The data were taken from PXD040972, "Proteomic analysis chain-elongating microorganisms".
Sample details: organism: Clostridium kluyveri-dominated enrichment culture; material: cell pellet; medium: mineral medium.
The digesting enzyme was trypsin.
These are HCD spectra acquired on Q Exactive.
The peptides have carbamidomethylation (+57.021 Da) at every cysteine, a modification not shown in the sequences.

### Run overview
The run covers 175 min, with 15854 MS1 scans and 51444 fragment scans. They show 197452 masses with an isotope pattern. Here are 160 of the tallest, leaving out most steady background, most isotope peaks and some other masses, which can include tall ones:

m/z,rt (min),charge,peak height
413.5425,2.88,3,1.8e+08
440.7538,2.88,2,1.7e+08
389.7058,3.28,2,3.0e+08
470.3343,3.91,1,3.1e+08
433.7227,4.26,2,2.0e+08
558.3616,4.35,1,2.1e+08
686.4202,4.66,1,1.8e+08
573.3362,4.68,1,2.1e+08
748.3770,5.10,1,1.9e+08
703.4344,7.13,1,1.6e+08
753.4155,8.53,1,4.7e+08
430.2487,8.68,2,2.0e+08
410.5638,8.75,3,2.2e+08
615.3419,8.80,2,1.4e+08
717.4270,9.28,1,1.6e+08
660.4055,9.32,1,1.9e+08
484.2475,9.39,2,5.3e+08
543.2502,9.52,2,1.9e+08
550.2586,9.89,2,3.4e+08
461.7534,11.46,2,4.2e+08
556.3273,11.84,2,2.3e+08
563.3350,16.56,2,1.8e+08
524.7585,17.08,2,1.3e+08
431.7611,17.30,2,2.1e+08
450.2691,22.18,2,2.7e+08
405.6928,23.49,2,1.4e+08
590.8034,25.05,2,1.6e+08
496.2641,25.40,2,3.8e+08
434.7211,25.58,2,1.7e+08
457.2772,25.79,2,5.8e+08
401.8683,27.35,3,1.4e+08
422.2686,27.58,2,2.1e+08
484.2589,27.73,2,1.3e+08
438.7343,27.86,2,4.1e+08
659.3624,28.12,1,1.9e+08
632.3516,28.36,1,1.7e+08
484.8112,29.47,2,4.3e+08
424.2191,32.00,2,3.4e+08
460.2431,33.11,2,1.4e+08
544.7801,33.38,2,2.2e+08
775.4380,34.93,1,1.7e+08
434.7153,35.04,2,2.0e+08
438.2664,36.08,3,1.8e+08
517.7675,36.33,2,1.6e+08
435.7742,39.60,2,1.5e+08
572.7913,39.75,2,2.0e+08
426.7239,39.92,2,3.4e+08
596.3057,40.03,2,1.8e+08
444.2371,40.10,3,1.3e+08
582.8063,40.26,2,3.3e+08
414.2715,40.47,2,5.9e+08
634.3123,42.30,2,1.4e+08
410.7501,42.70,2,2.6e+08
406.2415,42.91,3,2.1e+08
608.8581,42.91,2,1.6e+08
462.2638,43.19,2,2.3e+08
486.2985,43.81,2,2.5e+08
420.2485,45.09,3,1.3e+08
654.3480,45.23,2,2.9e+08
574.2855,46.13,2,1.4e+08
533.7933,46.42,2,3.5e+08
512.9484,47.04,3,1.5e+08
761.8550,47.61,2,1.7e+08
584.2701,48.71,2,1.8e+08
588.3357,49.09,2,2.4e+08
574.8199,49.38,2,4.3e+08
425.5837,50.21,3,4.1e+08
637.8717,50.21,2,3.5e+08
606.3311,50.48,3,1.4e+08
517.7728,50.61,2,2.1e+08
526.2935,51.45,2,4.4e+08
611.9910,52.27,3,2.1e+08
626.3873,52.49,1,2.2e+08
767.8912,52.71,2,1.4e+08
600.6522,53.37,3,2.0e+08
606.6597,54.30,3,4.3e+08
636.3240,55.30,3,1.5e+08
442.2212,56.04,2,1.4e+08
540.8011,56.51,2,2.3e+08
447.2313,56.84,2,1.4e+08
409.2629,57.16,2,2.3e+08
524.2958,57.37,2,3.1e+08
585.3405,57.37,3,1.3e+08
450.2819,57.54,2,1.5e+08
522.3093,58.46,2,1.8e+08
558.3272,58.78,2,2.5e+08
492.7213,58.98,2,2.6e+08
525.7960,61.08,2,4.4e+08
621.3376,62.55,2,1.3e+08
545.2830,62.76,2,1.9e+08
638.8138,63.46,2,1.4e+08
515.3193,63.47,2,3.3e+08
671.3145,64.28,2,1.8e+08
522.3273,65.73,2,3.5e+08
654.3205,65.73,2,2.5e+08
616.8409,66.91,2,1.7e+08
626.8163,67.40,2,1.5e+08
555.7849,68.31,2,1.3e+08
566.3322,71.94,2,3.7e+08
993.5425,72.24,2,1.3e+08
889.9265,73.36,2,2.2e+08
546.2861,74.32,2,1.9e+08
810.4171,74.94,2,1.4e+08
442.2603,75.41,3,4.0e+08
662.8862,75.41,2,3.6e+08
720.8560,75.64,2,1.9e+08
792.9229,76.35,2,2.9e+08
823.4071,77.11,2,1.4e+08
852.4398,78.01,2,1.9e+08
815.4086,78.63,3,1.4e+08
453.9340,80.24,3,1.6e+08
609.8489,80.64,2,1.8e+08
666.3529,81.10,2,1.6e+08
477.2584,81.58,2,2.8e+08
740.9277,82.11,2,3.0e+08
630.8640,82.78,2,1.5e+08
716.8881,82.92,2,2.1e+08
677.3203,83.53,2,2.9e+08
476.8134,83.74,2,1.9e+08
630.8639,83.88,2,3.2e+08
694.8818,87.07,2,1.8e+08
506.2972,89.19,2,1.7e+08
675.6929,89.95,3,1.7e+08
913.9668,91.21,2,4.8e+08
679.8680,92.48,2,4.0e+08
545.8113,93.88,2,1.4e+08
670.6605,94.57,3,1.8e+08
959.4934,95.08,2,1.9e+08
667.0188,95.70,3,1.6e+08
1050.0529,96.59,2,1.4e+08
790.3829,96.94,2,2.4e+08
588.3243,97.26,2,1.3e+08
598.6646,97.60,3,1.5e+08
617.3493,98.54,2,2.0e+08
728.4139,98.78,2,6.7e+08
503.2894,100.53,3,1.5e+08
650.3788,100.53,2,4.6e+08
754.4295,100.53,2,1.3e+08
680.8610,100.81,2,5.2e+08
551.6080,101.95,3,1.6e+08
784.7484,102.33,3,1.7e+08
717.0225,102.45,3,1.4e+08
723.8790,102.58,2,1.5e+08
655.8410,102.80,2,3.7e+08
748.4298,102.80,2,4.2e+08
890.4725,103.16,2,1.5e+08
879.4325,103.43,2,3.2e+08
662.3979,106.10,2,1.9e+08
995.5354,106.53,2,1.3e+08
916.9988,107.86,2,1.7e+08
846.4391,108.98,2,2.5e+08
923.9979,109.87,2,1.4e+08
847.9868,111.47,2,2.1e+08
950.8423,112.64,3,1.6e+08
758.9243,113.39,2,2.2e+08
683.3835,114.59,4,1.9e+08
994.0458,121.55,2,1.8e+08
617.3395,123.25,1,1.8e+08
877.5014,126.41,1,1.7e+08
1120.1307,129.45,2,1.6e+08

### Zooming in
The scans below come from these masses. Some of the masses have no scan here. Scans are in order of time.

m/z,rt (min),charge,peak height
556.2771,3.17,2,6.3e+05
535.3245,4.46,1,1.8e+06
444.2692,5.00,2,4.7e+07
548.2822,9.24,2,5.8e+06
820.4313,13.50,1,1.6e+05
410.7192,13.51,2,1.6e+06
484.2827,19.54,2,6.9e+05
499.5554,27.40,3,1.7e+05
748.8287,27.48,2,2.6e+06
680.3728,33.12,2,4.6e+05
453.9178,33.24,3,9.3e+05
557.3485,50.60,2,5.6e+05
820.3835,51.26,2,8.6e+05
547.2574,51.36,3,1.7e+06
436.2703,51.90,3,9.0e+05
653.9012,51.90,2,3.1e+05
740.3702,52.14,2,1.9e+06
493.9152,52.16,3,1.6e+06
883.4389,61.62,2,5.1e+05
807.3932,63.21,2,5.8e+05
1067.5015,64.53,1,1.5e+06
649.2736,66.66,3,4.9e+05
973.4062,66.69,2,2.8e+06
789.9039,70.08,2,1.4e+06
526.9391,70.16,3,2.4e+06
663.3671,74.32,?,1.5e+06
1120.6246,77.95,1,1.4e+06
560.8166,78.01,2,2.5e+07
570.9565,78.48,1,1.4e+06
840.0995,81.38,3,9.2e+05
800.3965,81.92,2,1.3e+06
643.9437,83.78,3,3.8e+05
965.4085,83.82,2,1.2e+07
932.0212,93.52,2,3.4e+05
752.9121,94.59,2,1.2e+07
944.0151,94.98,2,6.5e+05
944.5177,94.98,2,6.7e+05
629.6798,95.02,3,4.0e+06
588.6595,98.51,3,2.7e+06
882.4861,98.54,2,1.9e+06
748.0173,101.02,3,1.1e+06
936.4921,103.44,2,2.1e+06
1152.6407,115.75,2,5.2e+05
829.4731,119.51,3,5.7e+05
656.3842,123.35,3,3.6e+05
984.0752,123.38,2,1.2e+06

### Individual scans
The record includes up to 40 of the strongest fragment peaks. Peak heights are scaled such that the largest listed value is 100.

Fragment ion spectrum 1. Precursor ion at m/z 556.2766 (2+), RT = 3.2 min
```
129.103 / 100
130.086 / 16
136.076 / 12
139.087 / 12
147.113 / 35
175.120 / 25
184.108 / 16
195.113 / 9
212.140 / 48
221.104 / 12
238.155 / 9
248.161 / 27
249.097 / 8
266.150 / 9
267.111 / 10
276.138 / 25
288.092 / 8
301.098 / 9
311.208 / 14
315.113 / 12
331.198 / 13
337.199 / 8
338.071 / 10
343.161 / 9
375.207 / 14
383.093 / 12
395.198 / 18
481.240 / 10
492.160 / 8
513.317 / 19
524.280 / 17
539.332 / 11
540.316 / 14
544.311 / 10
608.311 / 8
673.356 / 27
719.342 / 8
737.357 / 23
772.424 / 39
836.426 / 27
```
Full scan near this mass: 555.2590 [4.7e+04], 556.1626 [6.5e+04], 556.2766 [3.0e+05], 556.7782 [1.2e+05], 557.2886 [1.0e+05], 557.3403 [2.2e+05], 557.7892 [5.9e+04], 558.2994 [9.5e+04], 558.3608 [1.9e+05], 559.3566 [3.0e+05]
Candidate: M(ox)KVENVM(ox)TK, 99%
Identified fragments: 147.11 [y1]; 248.16 [y2]; 395.20 [y3]; 608.31 [y5]; 737.36 [y6]; 836.43 [y7]; 276.14 [b2]; 375.21 [b3]; 129.10 [y1-H2O]; 130.09 [y1-NH3]; 331.20 [y3-CH4SO]; 544.31 [y5-CH4SO]; 673.36 [y6-CH4SO]; 719.34 [y6-H2O]; 772.42 [y7-CH4SO]; 212.14 [b2-CH4SO]; 311.21 [b3-CH4SO]; 524.28 [p-CH4SO^2]; 343.16 [VEN internal]

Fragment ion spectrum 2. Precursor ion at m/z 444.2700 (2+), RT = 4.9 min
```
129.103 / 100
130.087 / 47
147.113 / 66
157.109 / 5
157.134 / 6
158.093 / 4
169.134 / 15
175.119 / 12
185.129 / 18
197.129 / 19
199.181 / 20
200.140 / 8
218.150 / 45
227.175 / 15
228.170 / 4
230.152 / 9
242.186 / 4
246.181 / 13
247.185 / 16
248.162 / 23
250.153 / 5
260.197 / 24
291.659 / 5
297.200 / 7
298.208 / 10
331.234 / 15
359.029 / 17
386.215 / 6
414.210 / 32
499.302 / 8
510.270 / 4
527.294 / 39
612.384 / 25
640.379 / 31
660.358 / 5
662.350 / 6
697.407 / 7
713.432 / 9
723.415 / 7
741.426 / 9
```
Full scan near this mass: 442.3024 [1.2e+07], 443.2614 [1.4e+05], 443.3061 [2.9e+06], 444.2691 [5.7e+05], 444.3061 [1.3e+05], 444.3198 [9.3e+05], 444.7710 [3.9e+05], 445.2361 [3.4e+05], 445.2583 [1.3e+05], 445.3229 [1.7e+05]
Candidate: RQELLTK, 98%
Identified fragments: 147.11 [y1]; 248.16 [y2]; 414.21 [b3]; 527.29 [b4]; 640.38 [b5]; 741.43 [b6]; 129.10 [y1-H2O]; 130.09 [y1-NH3]; 230.15 [y2-H2O]; 510.27 [b4-NH3]; 723.42 [b6-H2O]; 386.22 [a3]; 499.30 [a4]; 612.38 [a5]; 713.43 [a6]

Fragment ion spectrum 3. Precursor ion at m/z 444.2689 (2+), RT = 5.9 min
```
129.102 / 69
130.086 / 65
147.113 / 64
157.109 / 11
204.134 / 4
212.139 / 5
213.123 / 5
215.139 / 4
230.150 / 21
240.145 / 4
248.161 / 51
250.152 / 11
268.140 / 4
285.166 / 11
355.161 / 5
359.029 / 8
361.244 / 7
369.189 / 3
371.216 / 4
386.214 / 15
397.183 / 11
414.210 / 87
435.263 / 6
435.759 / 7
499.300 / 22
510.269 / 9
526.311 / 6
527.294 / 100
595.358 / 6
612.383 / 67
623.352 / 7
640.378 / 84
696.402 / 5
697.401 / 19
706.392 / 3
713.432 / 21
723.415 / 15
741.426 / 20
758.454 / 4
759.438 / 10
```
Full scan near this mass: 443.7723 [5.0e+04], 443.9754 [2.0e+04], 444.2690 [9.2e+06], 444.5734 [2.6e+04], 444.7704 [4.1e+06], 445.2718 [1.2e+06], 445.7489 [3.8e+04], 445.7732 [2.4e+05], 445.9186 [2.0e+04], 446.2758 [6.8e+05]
The same precursor as scan 2. Recurring here: scan 2's b3, b4, b5, b6, y1 and y2.
Candidate: RQELLTK, 99%
Identified fragments: 147.11 [y1]; 248.16 [y2]; 361.24 [y3]; 285.17 [b2]; 414.21 [b3]; 527.29 [b4]; 640.38 [b5]; 741.43 [b6]; 371.22 [b6^2]; 129.10 [y1-H2O]; 130.09 [y1-NH3]; 230.15 [y2-H2O]; 268.14 [b2-NH3]; 397.18 [b3-NH3]; 510.27 [b4-NH3]; 623.35 [b5-NH3]; 723.42 [b6-H2O]; 386.21 [a3]; 499.30 [a4]; 612.38 [a5]; 713.43 [a6]; 435.26 [p-H2O^2]; 435.76 [p-NH3^2]; 215.14 [LT internal]

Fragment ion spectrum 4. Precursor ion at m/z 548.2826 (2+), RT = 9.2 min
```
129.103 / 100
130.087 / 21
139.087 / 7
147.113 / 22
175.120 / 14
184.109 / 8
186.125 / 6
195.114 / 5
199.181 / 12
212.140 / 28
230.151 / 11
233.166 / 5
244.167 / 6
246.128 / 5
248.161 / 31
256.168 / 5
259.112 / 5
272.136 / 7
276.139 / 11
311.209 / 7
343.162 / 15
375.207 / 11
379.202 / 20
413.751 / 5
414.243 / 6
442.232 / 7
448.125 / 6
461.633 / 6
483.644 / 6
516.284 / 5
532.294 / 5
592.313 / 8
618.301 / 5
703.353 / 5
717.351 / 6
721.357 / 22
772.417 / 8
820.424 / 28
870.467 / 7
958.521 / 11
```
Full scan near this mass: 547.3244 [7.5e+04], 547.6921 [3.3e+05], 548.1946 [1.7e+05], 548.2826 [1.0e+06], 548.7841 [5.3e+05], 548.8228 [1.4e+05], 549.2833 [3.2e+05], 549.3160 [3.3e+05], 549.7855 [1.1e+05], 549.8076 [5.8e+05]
Relative to scan 1, the neutral mass is about 15.99 Da lighter. The peaks in common include scan 1's b2, b3, y1 and y2. Moved by the same mass: scan 1's y3 to 379.20, y5 to 592.31, y6 to 721.36, y7 to 820.42.
Candidate: M(ox)KVENVMTK, 99%
Identified fragments: 147.11 [y1]; 248.16 [y2]; 379.20 [y3]; 592.31 [y5]; 721.36 [y6]; 820.42 [y7]; 276.14 [b2]; 375.21 [b3]; 129.10 [y1-H2O]; 130.09 [y1-NH3]; 230.15 [y2-H2O]; 703.35 [y6-H2O]; 212.14 [b2-CH4SO]; 259.11 [b2-NH3]; 311.21 [b3-CH4SO]; 516.28 [p-CH4SO^2]; 343.16 [VEN internal]; 442.23 [VENV internal]

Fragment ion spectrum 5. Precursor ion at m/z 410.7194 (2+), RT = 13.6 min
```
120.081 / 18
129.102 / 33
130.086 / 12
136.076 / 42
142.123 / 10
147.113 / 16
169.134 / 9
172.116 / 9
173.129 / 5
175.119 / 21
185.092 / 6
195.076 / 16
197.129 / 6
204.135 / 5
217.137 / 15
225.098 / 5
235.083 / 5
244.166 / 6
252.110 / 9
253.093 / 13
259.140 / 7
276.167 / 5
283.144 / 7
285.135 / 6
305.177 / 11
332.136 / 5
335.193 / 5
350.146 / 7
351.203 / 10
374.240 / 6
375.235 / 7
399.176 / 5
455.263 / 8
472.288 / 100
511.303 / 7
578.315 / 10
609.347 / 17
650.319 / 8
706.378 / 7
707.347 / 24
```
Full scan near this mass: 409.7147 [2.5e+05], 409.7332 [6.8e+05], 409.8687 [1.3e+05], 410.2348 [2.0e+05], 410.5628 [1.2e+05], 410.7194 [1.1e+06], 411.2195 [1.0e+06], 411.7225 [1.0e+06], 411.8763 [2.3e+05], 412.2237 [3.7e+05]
Candidate: IGGNQFGK, 99%
Identified fragments: 147.11 [y1]; 204.14 [y2]; 351.20 [y3]; 707.35 [y7]; 129.10 [y1-H2O]; 130.09 [y1-NH3]; 120.08 [imm. F]

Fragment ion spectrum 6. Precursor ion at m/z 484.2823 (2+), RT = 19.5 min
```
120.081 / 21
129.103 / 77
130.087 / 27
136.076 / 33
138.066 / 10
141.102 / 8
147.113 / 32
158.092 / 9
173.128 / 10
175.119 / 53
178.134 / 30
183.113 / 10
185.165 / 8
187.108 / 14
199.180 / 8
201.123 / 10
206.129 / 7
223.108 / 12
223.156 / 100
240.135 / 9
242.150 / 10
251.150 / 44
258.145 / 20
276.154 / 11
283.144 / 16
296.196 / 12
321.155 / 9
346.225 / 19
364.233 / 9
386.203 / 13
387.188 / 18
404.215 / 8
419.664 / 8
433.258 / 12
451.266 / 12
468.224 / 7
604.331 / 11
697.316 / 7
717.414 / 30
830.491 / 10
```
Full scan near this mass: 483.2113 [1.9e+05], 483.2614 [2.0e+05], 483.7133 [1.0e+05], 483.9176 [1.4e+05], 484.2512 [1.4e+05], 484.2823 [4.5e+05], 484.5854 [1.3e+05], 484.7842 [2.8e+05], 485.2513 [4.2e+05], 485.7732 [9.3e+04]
Candidate: HILSIQEK, 99%
Identified fragments: 147.11 [y1]; 276.15 [y2]; 404.22 [y3]; 604.33 [y5]; 717.41 [y6]; 830.49 [y7]; 251.15 [b2]; 364.23 [b3]; 451.27 [b4]; 129.10 [y1-H2O]; 130.09 [y1-NH3]; 258.15 [y2-H2O]; 386.20 [y3-H2O]; 387.19 [y3-NH3]; 346.23 [b3-H2O]; 433.26 [b4-H2O]; 223.16 [a2]; 173.13 [LS-CO internal]; 183.11 [LS-H2O internal]; 201.12 [LS internal]; 242.15 [IQ internal]

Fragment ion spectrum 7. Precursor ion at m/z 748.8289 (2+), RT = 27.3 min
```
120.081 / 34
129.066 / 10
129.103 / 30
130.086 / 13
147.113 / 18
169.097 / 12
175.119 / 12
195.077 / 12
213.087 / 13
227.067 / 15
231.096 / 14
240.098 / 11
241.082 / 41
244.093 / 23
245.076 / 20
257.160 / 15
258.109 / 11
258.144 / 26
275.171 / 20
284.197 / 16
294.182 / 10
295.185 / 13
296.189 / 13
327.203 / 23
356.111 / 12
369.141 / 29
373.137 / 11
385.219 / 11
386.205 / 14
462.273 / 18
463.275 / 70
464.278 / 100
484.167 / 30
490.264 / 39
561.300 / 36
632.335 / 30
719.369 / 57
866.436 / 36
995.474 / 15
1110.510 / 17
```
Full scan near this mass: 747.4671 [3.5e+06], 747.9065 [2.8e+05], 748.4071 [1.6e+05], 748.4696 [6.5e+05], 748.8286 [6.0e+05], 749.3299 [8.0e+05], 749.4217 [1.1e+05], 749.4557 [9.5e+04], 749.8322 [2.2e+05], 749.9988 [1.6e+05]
Candidate: EEQDEFSAASQQK, 98%
Identified fragments: 147.11 [y1]; 275.17 [y2]; 490.26 [y4]; 561.30 [y5]; 632.34 [y6]; 719.37 [y7]; 866.44 [y8]; 995.47 [y9]; 1110.51 [y10]; 129.10 [y1-H2O]; 130.09 [y1-NH3]; 257.16 [y2-H2O]; 258.14 [y2-NH3]; 385.22 [y3-H2O]; 386.21 [y3-NH3]; 241.08 [b2-H2O]; 369.14 [b3-H2O]; 484.17 [b4-H2O]; 231.10 [a2]; 227.07 [DE-H2O internal]; 240.10 [EQ-H2O internal]; 244.09 [QD internal]; 245.08 [DE internal]; 258.11 [EQ internal]; 373.14 [EQD internal]; 120.08 [imm. F]

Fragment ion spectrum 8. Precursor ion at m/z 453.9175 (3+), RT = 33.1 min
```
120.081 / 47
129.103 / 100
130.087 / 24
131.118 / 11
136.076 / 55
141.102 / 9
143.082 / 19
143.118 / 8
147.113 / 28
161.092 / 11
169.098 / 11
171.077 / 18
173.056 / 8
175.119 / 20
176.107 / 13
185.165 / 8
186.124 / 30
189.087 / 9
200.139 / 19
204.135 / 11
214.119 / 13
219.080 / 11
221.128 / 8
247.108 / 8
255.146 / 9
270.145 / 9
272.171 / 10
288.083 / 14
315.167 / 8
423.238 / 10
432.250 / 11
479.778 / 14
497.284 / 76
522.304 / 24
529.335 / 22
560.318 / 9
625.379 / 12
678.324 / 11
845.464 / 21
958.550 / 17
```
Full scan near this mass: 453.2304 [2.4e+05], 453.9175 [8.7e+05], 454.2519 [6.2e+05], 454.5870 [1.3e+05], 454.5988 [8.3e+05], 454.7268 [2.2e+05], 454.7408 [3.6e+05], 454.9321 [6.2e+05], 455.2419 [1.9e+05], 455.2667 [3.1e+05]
Candidate: STNVLGYKPQPR, 99%
Identified fragments: 175.12 [y1]; 272.17 [y2]; 497.28 [y4]; 625.38 [y5]; 845.46 [y7]; 423.24 [y7^2]; 958.55 [y8]; 479.78 [y8^2]; 189.09 [b2]; 255.15 [y2-NH3]; 171.08 [b2-H2O]; 161.09 [a2]; 315.17 [TNV internal]; 136.08 [imm. Y]

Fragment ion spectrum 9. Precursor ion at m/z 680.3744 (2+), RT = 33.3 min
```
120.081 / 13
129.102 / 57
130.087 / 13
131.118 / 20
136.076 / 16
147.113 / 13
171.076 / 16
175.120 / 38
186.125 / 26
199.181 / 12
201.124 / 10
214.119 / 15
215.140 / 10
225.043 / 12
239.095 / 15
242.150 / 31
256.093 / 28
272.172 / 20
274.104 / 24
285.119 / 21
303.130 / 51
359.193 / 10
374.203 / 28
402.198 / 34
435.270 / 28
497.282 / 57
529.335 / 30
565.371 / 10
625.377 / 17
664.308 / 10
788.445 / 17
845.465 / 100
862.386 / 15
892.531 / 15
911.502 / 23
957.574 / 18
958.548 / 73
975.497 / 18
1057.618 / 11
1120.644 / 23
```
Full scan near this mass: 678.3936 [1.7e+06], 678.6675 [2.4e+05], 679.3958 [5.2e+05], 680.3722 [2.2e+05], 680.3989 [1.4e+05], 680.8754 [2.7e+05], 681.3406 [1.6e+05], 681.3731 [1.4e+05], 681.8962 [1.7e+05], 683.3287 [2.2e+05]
The same neutral mass as scan 8, at another charge and at about the same time. Recurring here: that scan's y1, y2, y4, y5, y7 and y8.
Candidate: STNVLGYKPQPR, 99%
Identified fragments: 175.12 [y1]; 272.17 [y2]; 497.28 [y4]; 625.38 [y5]; 788.45 [y6]; 845.47 [y7]; 958.55 [y8]; 1057.62 [y9]; 303.13 [b3]; 402.20 [b4]; 171.08 [b2-H2O]; 285.12 [b3-H2O]; 374.20 [a4]; 186.13 [NV-CO internal]; 214.12 [NV internal]; 136.08 [imm. Y]

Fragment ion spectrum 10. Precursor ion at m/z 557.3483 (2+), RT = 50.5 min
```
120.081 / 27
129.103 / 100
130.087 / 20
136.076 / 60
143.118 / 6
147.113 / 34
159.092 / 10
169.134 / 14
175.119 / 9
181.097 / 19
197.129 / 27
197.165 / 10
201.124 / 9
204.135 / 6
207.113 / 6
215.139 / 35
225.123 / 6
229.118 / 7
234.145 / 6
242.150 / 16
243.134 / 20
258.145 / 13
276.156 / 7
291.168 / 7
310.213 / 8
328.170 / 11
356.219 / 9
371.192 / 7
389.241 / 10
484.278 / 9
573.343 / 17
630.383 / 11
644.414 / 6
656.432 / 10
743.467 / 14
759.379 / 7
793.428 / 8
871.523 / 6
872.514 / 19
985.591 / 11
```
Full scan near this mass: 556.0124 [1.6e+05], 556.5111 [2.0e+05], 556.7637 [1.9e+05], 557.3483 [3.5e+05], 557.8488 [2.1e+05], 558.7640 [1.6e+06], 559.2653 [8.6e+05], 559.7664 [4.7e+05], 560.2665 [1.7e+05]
Candidate: KELIEIQLK, 90%
Identified fragments: 147.11 [y1]; 630.38 [y5]; 743.47 [y6]; 985.59 [y8]; 258.15 [b2]; 129.10 [y1-H2O]; 130.09 [y1-NH3]; 234.15 [b4-NH3^2]

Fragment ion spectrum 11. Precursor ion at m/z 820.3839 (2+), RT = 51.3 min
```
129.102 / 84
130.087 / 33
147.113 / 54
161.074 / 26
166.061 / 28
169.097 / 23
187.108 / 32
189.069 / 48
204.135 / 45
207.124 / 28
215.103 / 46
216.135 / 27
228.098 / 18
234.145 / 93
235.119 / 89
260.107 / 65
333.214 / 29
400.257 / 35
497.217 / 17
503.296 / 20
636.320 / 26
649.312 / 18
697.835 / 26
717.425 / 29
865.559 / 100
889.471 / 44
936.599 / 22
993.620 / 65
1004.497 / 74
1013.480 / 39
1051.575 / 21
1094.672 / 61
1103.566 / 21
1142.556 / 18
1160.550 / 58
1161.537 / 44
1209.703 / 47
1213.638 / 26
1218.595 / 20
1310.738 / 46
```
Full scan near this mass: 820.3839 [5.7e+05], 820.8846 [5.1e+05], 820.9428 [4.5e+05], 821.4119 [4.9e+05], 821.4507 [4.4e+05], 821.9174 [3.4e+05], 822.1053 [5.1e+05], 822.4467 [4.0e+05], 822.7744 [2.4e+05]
Candidate: GSTPHFDYVSSEVSK, 99%
Identified fragments: 147.11 [y1]; 234.15 [y2]; 333.21 [y3]; 636.32 [y6]; 1013.48 [y9]; 1160.55 [y10]; 649.31 [y11^2]; 697.84 [y12^2]; 129.10 [y1-H2O]; 130.09 [y1-NH3]; 216.14 [y2-H2O]; 228.10 [b3-H2O]; 497.22 [PHFD internal]

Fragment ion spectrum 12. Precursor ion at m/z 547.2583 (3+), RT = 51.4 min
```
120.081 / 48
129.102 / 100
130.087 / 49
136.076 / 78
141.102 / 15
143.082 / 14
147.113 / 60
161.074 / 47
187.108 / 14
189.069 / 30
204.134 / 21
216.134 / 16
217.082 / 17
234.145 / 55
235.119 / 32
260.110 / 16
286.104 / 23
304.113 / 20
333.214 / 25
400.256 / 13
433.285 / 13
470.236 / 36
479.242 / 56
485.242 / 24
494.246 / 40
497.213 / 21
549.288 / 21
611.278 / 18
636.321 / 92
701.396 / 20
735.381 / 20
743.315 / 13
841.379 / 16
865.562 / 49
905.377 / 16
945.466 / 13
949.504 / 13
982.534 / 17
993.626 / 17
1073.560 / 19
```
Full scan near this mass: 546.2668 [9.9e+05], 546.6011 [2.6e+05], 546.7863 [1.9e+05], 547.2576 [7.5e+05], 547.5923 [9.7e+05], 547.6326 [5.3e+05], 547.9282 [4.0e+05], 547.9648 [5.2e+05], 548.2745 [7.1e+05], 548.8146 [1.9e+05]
Same neutral mass as scan 11, in a different charge state and at about the same time. Recurring here: that scan's y1, y2, y3 and y6.
Candidate: GSTPHFDYVSSEVSK, 90%
Identified fragments: 147.11 [y1]; 234.15 [y2]; 333.21 [y3]; 549.29 [y5]; 636.32 [y6]; 905.38 [b8]; 129.10 [y1-H2O]; 130.09 [y1-NH3]; 216.13 [y2-H2O]; 286.10 [SSE-H2O internal]; 304.11 [SSE internal]; 497.21 [PHFD internal]; 120.08 [imm. F]; 136.08 [imm. Y]

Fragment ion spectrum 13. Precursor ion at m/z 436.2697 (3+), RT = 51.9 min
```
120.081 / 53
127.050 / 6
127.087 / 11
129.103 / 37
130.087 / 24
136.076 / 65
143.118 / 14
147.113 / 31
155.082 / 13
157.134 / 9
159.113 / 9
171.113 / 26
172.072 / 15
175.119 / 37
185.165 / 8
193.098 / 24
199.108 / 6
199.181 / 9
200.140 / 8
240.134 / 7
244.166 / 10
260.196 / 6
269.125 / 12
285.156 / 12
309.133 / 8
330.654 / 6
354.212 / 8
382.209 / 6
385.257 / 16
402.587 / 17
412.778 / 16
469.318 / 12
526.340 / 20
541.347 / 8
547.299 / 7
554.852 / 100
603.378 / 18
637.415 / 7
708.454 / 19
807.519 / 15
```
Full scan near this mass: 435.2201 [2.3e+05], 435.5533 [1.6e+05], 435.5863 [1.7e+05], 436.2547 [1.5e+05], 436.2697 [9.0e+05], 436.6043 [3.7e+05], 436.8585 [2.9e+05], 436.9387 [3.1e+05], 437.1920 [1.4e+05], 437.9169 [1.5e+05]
Candidate: TPGNIVAIRPLR, 99%
Identified fragments: 175.12 [y1]; 385.26 [y3]; 412.78 [y7^2]; 469.32 [y8^2]; 526.34 [y9^2]; 554.85 [y10^2]; 603.38 [y11^2]; 402.59 [y11^3]; 199.11 [b2]; 637.42 [y5-NH3]; 708.45 [y6-NH3]; 807.52 [y7-NH3]; 171.11 [a2]; 127.09 [PG-CO internal]; 155.08 [PG internal]; 172.07 [GN internal]; 269.13 [PGN internal]; 285.16 [GNI internal]; 382.21 [PGNI internal]

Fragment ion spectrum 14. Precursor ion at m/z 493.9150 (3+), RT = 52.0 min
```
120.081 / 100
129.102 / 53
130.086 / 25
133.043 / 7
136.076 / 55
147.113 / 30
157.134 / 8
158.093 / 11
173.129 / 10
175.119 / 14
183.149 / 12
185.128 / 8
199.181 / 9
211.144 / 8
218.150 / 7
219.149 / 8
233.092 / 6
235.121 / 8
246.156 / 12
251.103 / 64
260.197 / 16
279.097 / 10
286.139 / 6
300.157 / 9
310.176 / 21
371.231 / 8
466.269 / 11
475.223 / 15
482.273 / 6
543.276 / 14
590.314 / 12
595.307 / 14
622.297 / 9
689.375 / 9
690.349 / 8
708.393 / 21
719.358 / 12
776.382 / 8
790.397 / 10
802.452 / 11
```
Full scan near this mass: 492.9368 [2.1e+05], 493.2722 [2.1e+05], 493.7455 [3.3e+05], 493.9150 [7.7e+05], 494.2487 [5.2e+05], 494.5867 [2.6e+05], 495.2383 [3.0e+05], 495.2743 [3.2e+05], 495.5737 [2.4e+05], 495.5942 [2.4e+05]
Candidate: DKIDAFAENSEIK, 99%
Identified fragments: 147.11 [y1]; 260.20 [y2]; 590.31 [y5]; 719.36 [y6]; 790.40 [y7]; 543.28 [b5]; 690.35 [b6]; 129.10 [y1-H2O]; 130.09 [y1-NH3]; 371.23 [y3-H2O]; 300.16 [IDA internal]; 120.08 [imm. F]

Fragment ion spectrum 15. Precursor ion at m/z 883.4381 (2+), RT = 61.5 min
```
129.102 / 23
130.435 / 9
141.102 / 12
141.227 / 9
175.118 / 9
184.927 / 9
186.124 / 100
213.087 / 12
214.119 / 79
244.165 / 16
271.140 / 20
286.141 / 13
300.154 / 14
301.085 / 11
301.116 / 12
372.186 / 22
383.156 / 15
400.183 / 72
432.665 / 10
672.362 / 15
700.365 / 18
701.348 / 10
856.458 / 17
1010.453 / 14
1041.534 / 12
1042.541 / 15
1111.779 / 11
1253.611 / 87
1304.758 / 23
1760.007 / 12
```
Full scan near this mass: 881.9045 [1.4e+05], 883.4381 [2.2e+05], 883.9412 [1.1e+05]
Candidate: NVGEIPDANGVGEVGNPK, 90%
Identified fragments: 244.17 [y2]; 700.37 [y7]; 856.46 [y9]; 1041.53 [y11]; 1253.61 [y13]; 214.12 [b2]; 271.14 [b3]; 400.18 [b4]; 129.10 [y1-H2O]; 383.16 [b4-NH3]; 186.12 [a2]; 372.19 [a4]; 213.09 [PD internal]; 286.14 [VGE internal]; 300.15 [GEI internal]; 301.12 [DAN internal]; 1042.54 [y11 M+1]

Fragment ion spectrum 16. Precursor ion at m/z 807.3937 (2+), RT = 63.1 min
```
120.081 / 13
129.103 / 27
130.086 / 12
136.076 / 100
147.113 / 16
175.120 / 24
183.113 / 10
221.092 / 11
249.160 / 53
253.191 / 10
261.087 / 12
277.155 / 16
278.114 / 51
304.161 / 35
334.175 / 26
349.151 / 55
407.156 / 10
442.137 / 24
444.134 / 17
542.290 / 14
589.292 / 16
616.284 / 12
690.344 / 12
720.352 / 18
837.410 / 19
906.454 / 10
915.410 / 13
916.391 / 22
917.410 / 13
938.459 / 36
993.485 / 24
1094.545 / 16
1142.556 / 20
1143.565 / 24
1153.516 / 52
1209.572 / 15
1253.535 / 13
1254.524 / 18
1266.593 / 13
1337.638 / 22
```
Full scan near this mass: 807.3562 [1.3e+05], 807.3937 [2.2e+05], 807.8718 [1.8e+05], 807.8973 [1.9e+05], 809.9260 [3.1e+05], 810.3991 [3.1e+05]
Candidate: IYGADGVTFTNQAEK, 99%
Identified fragments: 147.11 [y1]; 589.29 [y5]; 690.34 [y6]; 837.41 [y7]; 938.46 [y8]; 1094.55 [y10]; 1209.57 [y11]; 1337.64 [y13]; 277.16 [b2]; 334.18 [b3]; 129.10 [y1-H2O]; 130.09 [y1-NH3]; 249.16 [a2]; 221.09 [YG internal]; 407.16 [YGAD internal]; 120.08 [imm. F]; 136.08 [imm. Y]

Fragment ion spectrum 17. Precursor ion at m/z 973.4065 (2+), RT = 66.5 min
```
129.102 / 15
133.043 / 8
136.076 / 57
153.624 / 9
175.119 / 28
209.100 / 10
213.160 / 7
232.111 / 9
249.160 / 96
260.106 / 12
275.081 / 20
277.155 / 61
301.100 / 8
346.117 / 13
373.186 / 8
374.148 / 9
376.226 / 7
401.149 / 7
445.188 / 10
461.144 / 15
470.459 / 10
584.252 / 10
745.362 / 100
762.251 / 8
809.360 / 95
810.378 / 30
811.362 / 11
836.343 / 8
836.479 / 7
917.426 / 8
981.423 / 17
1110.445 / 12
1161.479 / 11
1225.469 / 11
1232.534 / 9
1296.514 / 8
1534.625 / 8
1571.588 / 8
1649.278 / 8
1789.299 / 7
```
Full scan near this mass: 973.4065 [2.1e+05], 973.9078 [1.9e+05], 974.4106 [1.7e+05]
Candidate: YIVCNADEGDPGAFM(ox)DR, 99%
Identified fragments: 175.12 [y1]; 584.25 [y4]; 809.36 [y7]; 981.42 [y9]; 1110.45 [y10]; 1225.47 [y11]; 1296.51 [y12]; 277.16 [b2]; 376.23 [b3]; 373.19 [y3-CH4SO]; 745.36 [y7-CH4SO]; 1161.48 [y11-CH4SO]; 249.16 [a2]; 213.16 [IV internal]; 232.11 [VC-CO internal]; 260.11 [VC internal]; 275.08 [CN internal]; 346.12 [CNA internal]; 374.15 [VCN internal]; 445.19 [VCNA internal]; 461.14 [CNAD internal]; 133.04 [imm. C(cam)]; 136.08 [imm. Y]

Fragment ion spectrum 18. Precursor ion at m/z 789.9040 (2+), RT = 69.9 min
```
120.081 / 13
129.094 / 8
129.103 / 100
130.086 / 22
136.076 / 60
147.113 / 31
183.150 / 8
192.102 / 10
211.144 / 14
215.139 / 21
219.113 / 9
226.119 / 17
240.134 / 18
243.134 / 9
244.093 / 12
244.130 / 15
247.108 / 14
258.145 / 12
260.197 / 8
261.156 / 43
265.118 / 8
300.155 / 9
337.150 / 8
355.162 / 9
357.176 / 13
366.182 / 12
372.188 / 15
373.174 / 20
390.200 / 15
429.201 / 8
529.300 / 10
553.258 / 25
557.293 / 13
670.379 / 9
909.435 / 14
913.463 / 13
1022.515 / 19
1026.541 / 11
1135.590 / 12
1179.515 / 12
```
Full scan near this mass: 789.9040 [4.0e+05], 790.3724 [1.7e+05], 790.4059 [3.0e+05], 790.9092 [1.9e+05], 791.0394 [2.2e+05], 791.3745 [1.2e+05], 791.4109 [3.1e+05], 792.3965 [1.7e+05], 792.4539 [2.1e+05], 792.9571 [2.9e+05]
Candidate: KEDALLNEIYENK, 99%
Identified fragments: 147.11 [y1]; 261.16 [y2]; 390.20 [y3]; 553.26 [y4]; 909.44 [y7]; 1022.52 [y8]; 1135.59 [y9]; 258.15 [b2]; 373.17 [b3]; 557.29 [b5]; 670.38 [b6]; 913.46 [b8]; 1026.54 [b9]; 129.10 [y1-H2O]; 130.09 [y1-NH3]; 244.13 [y2-NH3]; 372.19 [y3-H2O]; 240.13 [b2-H2O]; 355.16 [b3-H2O]; 529.30 [a5]; 215.14 [EI-CO internal]; 243.13 [EI internal]; 244.09 [NE internal]; 300.16 [DAL internal]; 357.18 [LNE internal]; 429.20 [EDAL internal]; 136.08 [imm. Y]

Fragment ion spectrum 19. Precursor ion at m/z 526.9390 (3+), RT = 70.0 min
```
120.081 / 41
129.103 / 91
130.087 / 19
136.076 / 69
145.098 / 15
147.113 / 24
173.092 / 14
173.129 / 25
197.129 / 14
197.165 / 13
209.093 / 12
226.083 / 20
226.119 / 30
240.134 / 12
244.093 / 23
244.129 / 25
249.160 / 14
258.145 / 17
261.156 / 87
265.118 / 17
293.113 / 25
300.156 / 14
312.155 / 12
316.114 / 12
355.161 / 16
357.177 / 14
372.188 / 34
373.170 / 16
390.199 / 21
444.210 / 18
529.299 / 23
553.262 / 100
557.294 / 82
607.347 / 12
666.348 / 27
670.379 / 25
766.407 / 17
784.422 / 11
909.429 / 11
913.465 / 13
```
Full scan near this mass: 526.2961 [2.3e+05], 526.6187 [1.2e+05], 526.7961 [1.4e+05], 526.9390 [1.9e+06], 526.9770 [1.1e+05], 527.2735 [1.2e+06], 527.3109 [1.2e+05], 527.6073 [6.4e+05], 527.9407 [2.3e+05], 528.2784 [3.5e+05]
Same neutral mass as scan 18, at another charge and at about the same time. The peaks in common include scan 18's b5, b6, b8, y1, y2, y3, y4 and y7.
Candidate: KEDALLNEIYENK, 99%
Identified fragments: 147.11 [y1]; 261.16 [y2]; 390.20 [y3]; 553.26 [y4]; 666.35 [y5]; 909.43 [y7]; 258.15 [b2]; 373.17 [b3]; 444.21 [b4]; 557.29 [b5]; 670.38 [b6]; 784.42 [b7]; 913.47 [b8]; 129.10 [y1-H2O]; 130.09 [y1-NH3]; 244.13 [y2-NH3]; 372.19 [y3-H2O]; 240.13 [b2-H2O]; 355.16 [b3-H2O]; 766.41 [b7-H2O]; 529.30 [a5]; 226.08 [NE-H2O internal]; 244.09 [NE internal]; 265.12 [YE-CO internal]; 293.11 [YE internal]; 300.16 [DAL internal]; 316.11 [EDA internal]; 357.18 [LNE internal]; 136.08 [imm. Y]

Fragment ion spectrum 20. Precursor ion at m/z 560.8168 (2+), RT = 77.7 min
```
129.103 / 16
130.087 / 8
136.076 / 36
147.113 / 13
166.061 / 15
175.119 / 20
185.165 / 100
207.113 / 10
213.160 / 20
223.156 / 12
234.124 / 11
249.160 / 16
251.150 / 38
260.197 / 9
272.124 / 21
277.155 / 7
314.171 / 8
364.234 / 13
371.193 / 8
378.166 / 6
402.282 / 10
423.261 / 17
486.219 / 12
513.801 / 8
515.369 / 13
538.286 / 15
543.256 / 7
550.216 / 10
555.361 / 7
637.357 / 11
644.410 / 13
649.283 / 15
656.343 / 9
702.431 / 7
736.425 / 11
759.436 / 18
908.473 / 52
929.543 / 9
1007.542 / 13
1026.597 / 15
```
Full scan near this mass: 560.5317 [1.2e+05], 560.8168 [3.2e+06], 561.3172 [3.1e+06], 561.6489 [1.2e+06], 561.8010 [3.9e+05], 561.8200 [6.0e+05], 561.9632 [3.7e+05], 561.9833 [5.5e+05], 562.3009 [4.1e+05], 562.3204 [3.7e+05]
Candidate: IVGDVVDYIK, 99%
Identified fragments: 147.11 [y1]; 260.20 [y2]; 423.26 [y3]; 538.29 [y4]; 637.36 [y5]; 736.43 [y6]; 908.47 [y8]; 1007.54 [y9]; 213.16 [b2]; 129.10 [y1-H2O]; 130.09 [y1-NH3]; 185.17 [a2]; 249.16 [YI-CO internal]; 272.12 [VGD internal]; 277.16 [YI internal]; 314.17 [DVV internal]; 371.19 [VGDV internal]; 378.17 [VDY internal]; 136.08 [imm. Y]

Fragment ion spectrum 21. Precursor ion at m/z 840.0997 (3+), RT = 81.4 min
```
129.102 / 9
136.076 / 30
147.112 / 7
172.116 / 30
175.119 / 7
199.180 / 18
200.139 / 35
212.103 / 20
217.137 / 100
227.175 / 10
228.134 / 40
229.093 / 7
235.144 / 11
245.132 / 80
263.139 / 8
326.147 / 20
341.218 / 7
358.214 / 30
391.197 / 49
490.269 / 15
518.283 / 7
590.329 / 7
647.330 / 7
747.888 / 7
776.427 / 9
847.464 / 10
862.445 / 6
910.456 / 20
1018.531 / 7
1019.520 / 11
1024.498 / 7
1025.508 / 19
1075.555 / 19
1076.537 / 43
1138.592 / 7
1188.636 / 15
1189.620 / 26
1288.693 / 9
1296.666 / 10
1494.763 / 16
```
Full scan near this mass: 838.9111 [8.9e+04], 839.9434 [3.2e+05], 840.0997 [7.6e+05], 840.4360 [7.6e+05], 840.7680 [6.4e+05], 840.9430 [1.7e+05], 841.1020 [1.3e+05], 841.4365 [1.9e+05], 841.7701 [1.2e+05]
Candidate: MIIINNPNNPTGTIYSKEELEK, 99%
Identified fragments: 147.11 [y1]; 518.28 [y4]; 647.33 [y5]; 862.45 [y7]; 1025.51 [y8]; 1138.59 [y9]; 1296.67 [y11]; 1494.76 [y13]; 747.89 [y13^2]; 910.46 [y16^2]; 1024.50 [y18^2]; 245.13 [b2]; 358.21 [b3]; 129.10 [y1-H2O]; 217.14 [a2]; 199.18 [II-CO internal]; 200.14 [IN-CO internal]; 212.10 [NP internal]; 227.18 [II internal]; 228.13 [IN internal]; 229.09 [NN internal]; 326.15 [NNP internal]; 341.22 [IIN internal]; 136.08 [imm. Y]

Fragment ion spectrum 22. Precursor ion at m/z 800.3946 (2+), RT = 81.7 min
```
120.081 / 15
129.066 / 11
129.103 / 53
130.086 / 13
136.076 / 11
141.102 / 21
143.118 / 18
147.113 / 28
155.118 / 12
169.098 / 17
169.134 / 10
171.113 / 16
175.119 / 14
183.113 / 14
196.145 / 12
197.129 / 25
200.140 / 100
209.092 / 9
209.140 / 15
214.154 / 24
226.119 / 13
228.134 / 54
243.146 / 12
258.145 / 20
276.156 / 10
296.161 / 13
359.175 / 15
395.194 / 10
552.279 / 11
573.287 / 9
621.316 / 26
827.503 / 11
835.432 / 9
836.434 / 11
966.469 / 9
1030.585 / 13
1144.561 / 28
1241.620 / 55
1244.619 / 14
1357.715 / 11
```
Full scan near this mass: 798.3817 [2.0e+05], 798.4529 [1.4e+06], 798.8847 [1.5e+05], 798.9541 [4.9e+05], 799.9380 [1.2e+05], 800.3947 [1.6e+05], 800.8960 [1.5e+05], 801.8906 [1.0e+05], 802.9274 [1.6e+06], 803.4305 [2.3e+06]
Candidate: NIMPPAEIQQAMEK, 90%
Identified fragments: 147.11 [y1]; 276.16 [y2]; 1144.56 [y10]; 1241.62 [y11]; 621.32 [y11^2]; 228.13 [b2]; 359.18 [b3]; 129.10 [y1-H2O]; 130.09 [y1-NH3]; 258.15 [y2-H2O]; 200.14 [a2]; 141.10 [PA-CO internal]; 169.10 [PA internal]; 395.19 [PPAE internal]

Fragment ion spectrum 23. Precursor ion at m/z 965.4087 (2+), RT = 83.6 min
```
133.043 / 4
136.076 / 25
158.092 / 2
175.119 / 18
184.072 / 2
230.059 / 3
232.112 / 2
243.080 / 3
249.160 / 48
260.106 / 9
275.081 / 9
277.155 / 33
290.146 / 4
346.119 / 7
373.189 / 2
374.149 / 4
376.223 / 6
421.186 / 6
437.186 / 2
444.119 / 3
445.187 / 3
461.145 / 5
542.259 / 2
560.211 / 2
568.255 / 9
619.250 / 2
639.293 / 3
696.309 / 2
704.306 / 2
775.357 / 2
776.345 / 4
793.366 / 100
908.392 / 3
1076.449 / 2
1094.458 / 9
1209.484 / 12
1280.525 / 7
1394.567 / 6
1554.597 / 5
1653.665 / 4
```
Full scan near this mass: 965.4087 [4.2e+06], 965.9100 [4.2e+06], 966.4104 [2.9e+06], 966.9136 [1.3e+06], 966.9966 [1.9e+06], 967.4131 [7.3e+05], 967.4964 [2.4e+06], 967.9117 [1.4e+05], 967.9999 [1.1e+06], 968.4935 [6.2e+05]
Compared with scan 17, the neutral mass is about 16.00 Da lighter. Recurring here: that scan's b2, b3 and y1. Moved by the same mass: that scan's y4 to 568.26, y7 to 793.37, y10 to 1094.46, y11 to 1209.48, y12 to 1280.53.
Candidate: YIVCNADEGDPGAFMDR, 99%
Identified fragments: 175.12 [y1]; 290.15 [y2]; 421.19 [y3]; 568.26 [y4]; 639.29 [y5]; 696.31 [y6]; 793.37 [y7]; 908.39 [y8]; 1094.46 [y10]; 1209.48 [y11]; 1280.53 [y12]; 1394.57 [y13]; 1554.60 [y14]; 1653.67 [y15]; 277.16 [b2]; 376.22 [b3]; 158.09 [y1-NH3]; 775.36 [y7-H2O]; 776.35 [y7-NH3]; 1076.45 [y10-H2O]; 704.31 [b6-NH3]; 249.16 [a2]; 232.11 [VC-CO internal]; 260.11 [VC internal]; 275.08 [CN internal]; 346.12 [CNA internal]; 373.19 [IVC internal]; 374.15 [VCN internal]; 445.19 [VCNA internal]; 461.15 [CNAD internal]; 133.04 [imm. C(cam)]; 136.08 [imm. Y]

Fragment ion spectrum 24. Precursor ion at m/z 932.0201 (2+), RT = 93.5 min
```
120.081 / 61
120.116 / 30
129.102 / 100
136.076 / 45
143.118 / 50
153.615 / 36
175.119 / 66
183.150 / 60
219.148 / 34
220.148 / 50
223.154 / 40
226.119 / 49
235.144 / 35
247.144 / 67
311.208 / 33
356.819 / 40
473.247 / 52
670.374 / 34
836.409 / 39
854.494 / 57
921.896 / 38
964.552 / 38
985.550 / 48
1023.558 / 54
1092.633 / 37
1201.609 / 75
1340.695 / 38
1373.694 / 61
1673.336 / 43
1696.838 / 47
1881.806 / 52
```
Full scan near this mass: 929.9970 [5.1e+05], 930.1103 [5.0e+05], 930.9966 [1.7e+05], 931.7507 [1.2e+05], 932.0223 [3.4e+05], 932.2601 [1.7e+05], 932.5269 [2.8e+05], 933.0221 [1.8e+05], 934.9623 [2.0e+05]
Candidate: no confident match

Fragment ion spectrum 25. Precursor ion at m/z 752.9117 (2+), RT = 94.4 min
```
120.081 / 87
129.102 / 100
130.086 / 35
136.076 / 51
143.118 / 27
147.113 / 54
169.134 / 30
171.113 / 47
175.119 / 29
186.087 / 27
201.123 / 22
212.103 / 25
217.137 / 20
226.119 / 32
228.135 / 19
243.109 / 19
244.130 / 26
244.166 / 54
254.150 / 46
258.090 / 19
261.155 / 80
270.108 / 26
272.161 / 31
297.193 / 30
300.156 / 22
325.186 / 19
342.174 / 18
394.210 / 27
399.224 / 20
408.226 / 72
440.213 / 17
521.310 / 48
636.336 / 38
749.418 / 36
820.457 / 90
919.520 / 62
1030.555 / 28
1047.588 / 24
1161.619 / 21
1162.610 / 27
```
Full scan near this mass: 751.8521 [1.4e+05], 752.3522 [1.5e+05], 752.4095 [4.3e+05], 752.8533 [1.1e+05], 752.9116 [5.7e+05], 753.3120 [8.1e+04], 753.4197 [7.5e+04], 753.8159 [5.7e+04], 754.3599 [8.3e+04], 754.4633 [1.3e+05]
Candidate: IGTANQVALDLFNK via the M+1 peak, 98%
Identified fragments: 147.11 [y1]; 261.16 [y2]; 408.23 [y3]; 521.31 [y4]; 636.34 [y5]; 749.42 [y6]; 820.46 [y7]; 919.52 [y8]; 1047.59 [y9]; 1161.62 [y10]; 171.11 [b2]; 272.16 [b3]; 129.10 [y1-H2O]; 130.09 [y1-NH3]; 244.13 [y2-NH3]; 1030.56 [y9-NH3]; 254.15 [b3-H2O]; 325.19 [b4-H2O]; 440.21 [b5-NH3]; 143.12 [a2]; 244.17 [a3]; 186.09 [AN internal]; 228.14 [QV internal]; 243.11 [NQ internal]; 300.16 [ALD internal]; 399.22 [VALD internal]; 120.08 [imm. F]

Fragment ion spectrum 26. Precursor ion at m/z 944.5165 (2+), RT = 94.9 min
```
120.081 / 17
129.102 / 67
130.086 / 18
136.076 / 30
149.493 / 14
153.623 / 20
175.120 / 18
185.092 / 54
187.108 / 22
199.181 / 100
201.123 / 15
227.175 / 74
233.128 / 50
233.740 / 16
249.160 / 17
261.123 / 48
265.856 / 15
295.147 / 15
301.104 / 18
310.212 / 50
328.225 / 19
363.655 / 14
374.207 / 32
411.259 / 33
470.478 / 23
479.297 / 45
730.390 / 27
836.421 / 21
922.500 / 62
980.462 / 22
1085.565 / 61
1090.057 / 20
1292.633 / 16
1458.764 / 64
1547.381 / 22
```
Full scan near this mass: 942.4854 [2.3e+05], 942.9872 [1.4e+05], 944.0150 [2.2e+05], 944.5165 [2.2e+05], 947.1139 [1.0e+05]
Candidate: ILTTPYLYGGTLDGFKK via the M+1 peak, 90%
Identified fragments: 479.30 [y4]; 922.50 [y9]; 1085.57 [y10]; 1458.76 [y13]; 227.18 [b2]; 328.23 [b3]; 129.10 [y1-H2O]; 130.09 [y1-NH3]; 310.21 [b3-H2O]; 411.26 [b4-H2O]; 199.18 [a2]; 233.13 [PY-CO internal]; 261.12 [PY internal]; 374.21 [PYL internal]; 120.08 [imm. F]; 136.08 [imm. Y]

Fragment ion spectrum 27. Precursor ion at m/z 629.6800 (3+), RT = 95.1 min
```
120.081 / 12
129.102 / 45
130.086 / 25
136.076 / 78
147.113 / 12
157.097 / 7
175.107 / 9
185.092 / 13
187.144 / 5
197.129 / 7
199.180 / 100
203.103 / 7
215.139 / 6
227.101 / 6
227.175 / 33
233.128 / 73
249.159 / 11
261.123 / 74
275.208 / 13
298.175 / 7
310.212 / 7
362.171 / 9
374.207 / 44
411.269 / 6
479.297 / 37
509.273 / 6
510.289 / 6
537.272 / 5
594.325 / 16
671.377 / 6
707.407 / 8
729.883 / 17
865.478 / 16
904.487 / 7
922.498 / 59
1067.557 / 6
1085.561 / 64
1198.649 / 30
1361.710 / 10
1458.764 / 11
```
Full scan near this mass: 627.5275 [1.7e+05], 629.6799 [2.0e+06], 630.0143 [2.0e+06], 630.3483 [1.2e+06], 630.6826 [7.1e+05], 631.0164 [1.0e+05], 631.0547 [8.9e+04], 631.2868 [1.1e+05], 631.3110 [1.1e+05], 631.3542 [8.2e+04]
Candidate: ILTTPYLYGGTLDGFKK, 99%
Identified fragments: 147.11 [y1]; 275.21 [y2]; 479.30 [y4]; 594.33 [y5]; 707.41 [y6]; 865.48 [y8]; 922.50 [y9]; 1085.56 [y10]; 1198.65 [y11]; 1361.71 [y12]; 1458.76 [y13]; 729.88 [y13^2]; 227.18 [b2]; 129.10 [y1-H2O]; 130.09 [y1-NH3]; 904.49 [y9-H2O]; 1067.56 [y10-H2O]; 310.21 [b3-H2O]; 671.38 [b6-H2O]; 199.18 [a2]; 175.11 [TT-CO internal]; 185.09 [TT-H2O internal]; 187.14 [LT-CO internal]; 197.13 [LT-H2O internal]; 203.10 [TT internal]; 215.14 [LT internal]; 233.13 [PY-CO internal]; 261.12 [PY internal]; 362.17 [TPY internal]; 374.21 [PYL internal]; 537.27 [PYLY internal]; 120.08 [imm. F]; 136.08 [imm. Y]

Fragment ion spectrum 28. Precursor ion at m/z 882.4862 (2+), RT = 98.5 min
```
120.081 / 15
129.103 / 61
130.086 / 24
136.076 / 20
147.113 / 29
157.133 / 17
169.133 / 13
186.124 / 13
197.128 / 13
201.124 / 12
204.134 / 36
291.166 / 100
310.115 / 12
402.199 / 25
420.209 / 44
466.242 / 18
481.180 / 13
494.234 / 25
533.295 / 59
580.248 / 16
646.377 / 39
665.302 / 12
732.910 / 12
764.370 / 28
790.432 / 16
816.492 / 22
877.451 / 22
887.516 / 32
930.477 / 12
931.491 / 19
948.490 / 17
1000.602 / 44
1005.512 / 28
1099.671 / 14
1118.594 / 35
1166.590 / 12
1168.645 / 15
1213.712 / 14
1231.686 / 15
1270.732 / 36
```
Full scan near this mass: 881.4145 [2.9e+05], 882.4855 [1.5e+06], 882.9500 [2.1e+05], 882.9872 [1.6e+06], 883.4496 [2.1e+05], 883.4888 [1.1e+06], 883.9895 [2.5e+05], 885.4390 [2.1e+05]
Candidate: ALN(deam)GHGNVIAGIILESGK, 98%
Identified fragments: 147.11 [y1]; 204.13 [y2]; 291.17 [y3]; 420.21 [y4]; 533.30 [y5]; 646.38 [y6]; 887.52 [y9]; 1000.60 [y10]; 1099.67 [y11]; 1213.71 [y12]; 1270.73 [y13]; 732.91 [y15^2]; 790.43 [y16^2]; 494.23 [b5]; 665.30 [b7]; 764.37 [b8]; 877.45 [b9]; 948.49 [b10]; 1005.51 [b11]; 1118.59 [b12]; 1231.69 [b13]; 129.10 [y1-H2O]; 130.09 [y1-NH3]; 186.12 [y2-H2O]; 402.20 [y4-H2O]; 930.48 [b10-H2O]; 157.13 [a2]; 466.24 [a5]; 310.12 [N(deam)GH internal]

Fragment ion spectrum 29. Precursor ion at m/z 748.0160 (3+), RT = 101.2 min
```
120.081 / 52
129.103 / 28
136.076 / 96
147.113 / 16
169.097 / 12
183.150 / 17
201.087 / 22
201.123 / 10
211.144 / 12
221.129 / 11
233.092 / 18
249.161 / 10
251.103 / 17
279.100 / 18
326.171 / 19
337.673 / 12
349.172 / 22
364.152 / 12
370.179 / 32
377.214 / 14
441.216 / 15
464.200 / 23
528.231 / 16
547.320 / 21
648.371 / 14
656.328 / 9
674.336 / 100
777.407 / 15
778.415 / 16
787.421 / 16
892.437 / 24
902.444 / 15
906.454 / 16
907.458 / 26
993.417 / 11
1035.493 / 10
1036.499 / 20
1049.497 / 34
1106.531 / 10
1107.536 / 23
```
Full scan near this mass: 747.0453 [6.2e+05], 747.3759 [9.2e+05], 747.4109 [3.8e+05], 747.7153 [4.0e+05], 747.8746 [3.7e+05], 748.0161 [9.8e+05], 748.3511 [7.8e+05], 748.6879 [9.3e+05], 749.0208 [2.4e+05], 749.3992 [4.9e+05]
Candidate: YDGDDLKADVTFDLPIDSDK, 90%
Identified fragments: 147.11 [y1]; 349.17 [y3]; 464.20 [y4]; 674.34 [y6]; 337.67 [y6^2]; 787.42 [y7]; 902.44 [y8]; 279.10 [b2]; 993.42 [b9]; 129.10 [y1-H2O]; 656.33 [y6-H2O]; 251.10 [a2]; 183.15 [LP-CO internal]; 201.12 [VT internal]; 211.14 [LP internal]; 326.17 [DLP internal]; 364.15 [TFD internal]; 528.23 [PIDSD internal]; 120.08 [imm. F]; 136.08 [imm. Y]

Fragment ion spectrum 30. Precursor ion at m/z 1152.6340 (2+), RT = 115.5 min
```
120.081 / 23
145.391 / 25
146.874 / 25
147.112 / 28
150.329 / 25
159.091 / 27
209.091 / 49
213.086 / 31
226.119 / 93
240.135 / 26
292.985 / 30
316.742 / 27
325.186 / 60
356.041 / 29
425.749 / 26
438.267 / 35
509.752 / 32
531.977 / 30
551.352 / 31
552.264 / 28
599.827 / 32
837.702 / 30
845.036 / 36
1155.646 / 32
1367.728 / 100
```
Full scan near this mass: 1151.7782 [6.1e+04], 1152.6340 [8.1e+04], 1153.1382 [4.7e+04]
Candidate: no confident match

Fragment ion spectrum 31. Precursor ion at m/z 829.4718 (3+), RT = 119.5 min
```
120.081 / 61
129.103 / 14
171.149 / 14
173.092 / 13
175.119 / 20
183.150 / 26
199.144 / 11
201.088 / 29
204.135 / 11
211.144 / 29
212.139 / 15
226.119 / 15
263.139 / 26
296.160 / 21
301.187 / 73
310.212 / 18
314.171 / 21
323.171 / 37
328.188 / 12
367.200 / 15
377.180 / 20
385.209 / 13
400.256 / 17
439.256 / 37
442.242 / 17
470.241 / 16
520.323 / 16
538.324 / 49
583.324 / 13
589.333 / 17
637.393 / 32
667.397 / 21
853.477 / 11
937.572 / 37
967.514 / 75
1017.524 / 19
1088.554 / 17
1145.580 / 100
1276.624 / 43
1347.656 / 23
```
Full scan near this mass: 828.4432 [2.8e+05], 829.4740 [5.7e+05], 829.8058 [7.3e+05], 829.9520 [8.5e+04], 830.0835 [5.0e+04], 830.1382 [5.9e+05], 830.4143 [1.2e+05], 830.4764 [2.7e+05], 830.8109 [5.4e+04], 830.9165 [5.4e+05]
Candidate: VVIAHFWNPPQFIPLVEVVPGK, 90%
Identified fragments: 204.14 [y2]; 301.19 [y3]; 400.26 [y4]; 937.57 [y9]; 199.14 [b2]; 520.32 [b5]; 667.40 [b6]; 853.48 [b7]; 967.51 [b8]; 129.10 [y1-H2O]; 171.15 [a2]; 310.21 [PLV internal]; 323.17 [PPQ internal]; 328.19 [VEV internal]; 439.26 [PLVE internal]; 470.24 [PPQF internal]; 538.32 [PLVEV internal]; 583.32 [PPQFI internal]; 637.39 [PLVEVV internal]; 120.08 [imm. F]

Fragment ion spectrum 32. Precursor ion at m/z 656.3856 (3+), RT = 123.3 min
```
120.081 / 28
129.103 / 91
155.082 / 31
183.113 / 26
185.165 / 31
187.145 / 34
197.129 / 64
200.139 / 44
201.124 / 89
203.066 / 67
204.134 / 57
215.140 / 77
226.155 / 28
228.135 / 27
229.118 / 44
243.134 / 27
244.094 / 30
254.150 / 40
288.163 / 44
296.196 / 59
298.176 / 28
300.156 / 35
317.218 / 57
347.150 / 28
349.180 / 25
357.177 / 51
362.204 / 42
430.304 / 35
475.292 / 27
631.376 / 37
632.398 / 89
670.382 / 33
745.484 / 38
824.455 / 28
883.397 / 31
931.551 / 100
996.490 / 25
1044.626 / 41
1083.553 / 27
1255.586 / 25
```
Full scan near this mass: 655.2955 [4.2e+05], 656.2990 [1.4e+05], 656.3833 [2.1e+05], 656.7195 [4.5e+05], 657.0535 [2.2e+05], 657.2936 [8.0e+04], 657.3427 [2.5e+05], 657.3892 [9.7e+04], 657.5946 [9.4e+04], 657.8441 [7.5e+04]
Candidate: ITVIDQPGVLGEITTILGK, 99%
Identified fragments: 204.13 [y2]; 317.22 [y3]; 430.30 [y4]; 632.40 [y6]; 745.48 [y7]; 931.55 [y9]; 1044.63 [y10]; 215.14 [b2]; 670.38 [b6]; 824.46 [b8]; 129.10 [y1-H2O]; 197.13 [b2-H2O]; 296.20 [b3-H2O]; 187.15 [a2]; 155.08 [PG internal]; 183.11 [TV-H2O internal]; 201.12 [TV internal]; 229.12 [ID internal]; 243.13 [EI internal]; 244.09 [DQ internal]; 254.15 [PGV internal]; 300.16 [LGE internal]; 357.18 [IDQ internal]

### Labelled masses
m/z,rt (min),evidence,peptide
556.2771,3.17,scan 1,M(ox)KVENVM(ox)TK
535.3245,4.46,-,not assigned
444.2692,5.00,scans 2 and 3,RQELLTK
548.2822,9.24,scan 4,M(ox)KVENVMTK
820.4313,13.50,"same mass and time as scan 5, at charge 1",IGGNQFGK
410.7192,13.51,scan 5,IGGNQFGK
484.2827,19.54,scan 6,HILSIQEK
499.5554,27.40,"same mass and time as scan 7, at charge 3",EEQDEFSAASQQK
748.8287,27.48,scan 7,EEQDEFSAASQQK
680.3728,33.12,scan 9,STNVLGYKPQPR
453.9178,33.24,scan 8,STNVLGYKPQPR
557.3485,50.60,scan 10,KELIEIQLK
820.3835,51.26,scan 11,GSTPHFDYVSSEVSK
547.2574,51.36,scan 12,GSTPHFDYVSSEVSK
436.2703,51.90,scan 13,TPGNIVAIRPLR
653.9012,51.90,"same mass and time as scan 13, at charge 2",TPGNIVAIRPLR
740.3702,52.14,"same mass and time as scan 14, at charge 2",DKIDAFAENSEIK
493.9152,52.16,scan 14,DKIDAFAENSEIK
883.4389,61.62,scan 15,NVGEIPDANGVGEVGNPK
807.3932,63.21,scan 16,IYGADGVTFTNQAEK
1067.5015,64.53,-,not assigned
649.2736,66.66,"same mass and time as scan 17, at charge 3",YIVCNADEGDPGAFM(ox)DR
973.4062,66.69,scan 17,YIVCNADEGDPGAFM(ox)DR
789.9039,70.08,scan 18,KEDALLNEIYENK
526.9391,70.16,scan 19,KEDALLNEIYENK
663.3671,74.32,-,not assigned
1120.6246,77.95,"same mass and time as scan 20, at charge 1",IVGDVVDYIK
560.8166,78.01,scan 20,IVGDVVDYIK
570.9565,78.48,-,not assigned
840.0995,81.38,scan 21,MIIINNPNNPTGTIYSKEELEK
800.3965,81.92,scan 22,NIMPPAEIQQAMEK
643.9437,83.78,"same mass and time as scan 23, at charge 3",YIVCNADEGDPGAFMDR
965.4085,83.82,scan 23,YIVCNADEGDPGAFMDR
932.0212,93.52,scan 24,not assigned
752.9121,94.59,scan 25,IGTANQVALDLFNK via the M+1 peak
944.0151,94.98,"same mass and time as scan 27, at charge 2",ILTTPYLYGGTLDGFKK
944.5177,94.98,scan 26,ILTTPYLYGGTLDGFKK via the M+1 peak
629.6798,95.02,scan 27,ILTTPYLYGGTLDGFKK
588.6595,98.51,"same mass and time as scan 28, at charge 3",ALN(deam)GHGNVIAGIILESGK
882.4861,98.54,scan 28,ALN(deam)GHGNVIAGIILESGK
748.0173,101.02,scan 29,YDGDDLKADVTFDLPIDSDK
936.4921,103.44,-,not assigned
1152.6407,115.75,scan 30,not assigned
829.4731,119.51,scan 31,VVIAHFWNPPQFIPLVEVVPGK
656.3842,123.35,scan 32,ITVIDQPGVLGEITTILGK
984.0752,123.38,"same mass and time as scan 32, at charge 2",ITVIDQPGVLGEITTILGK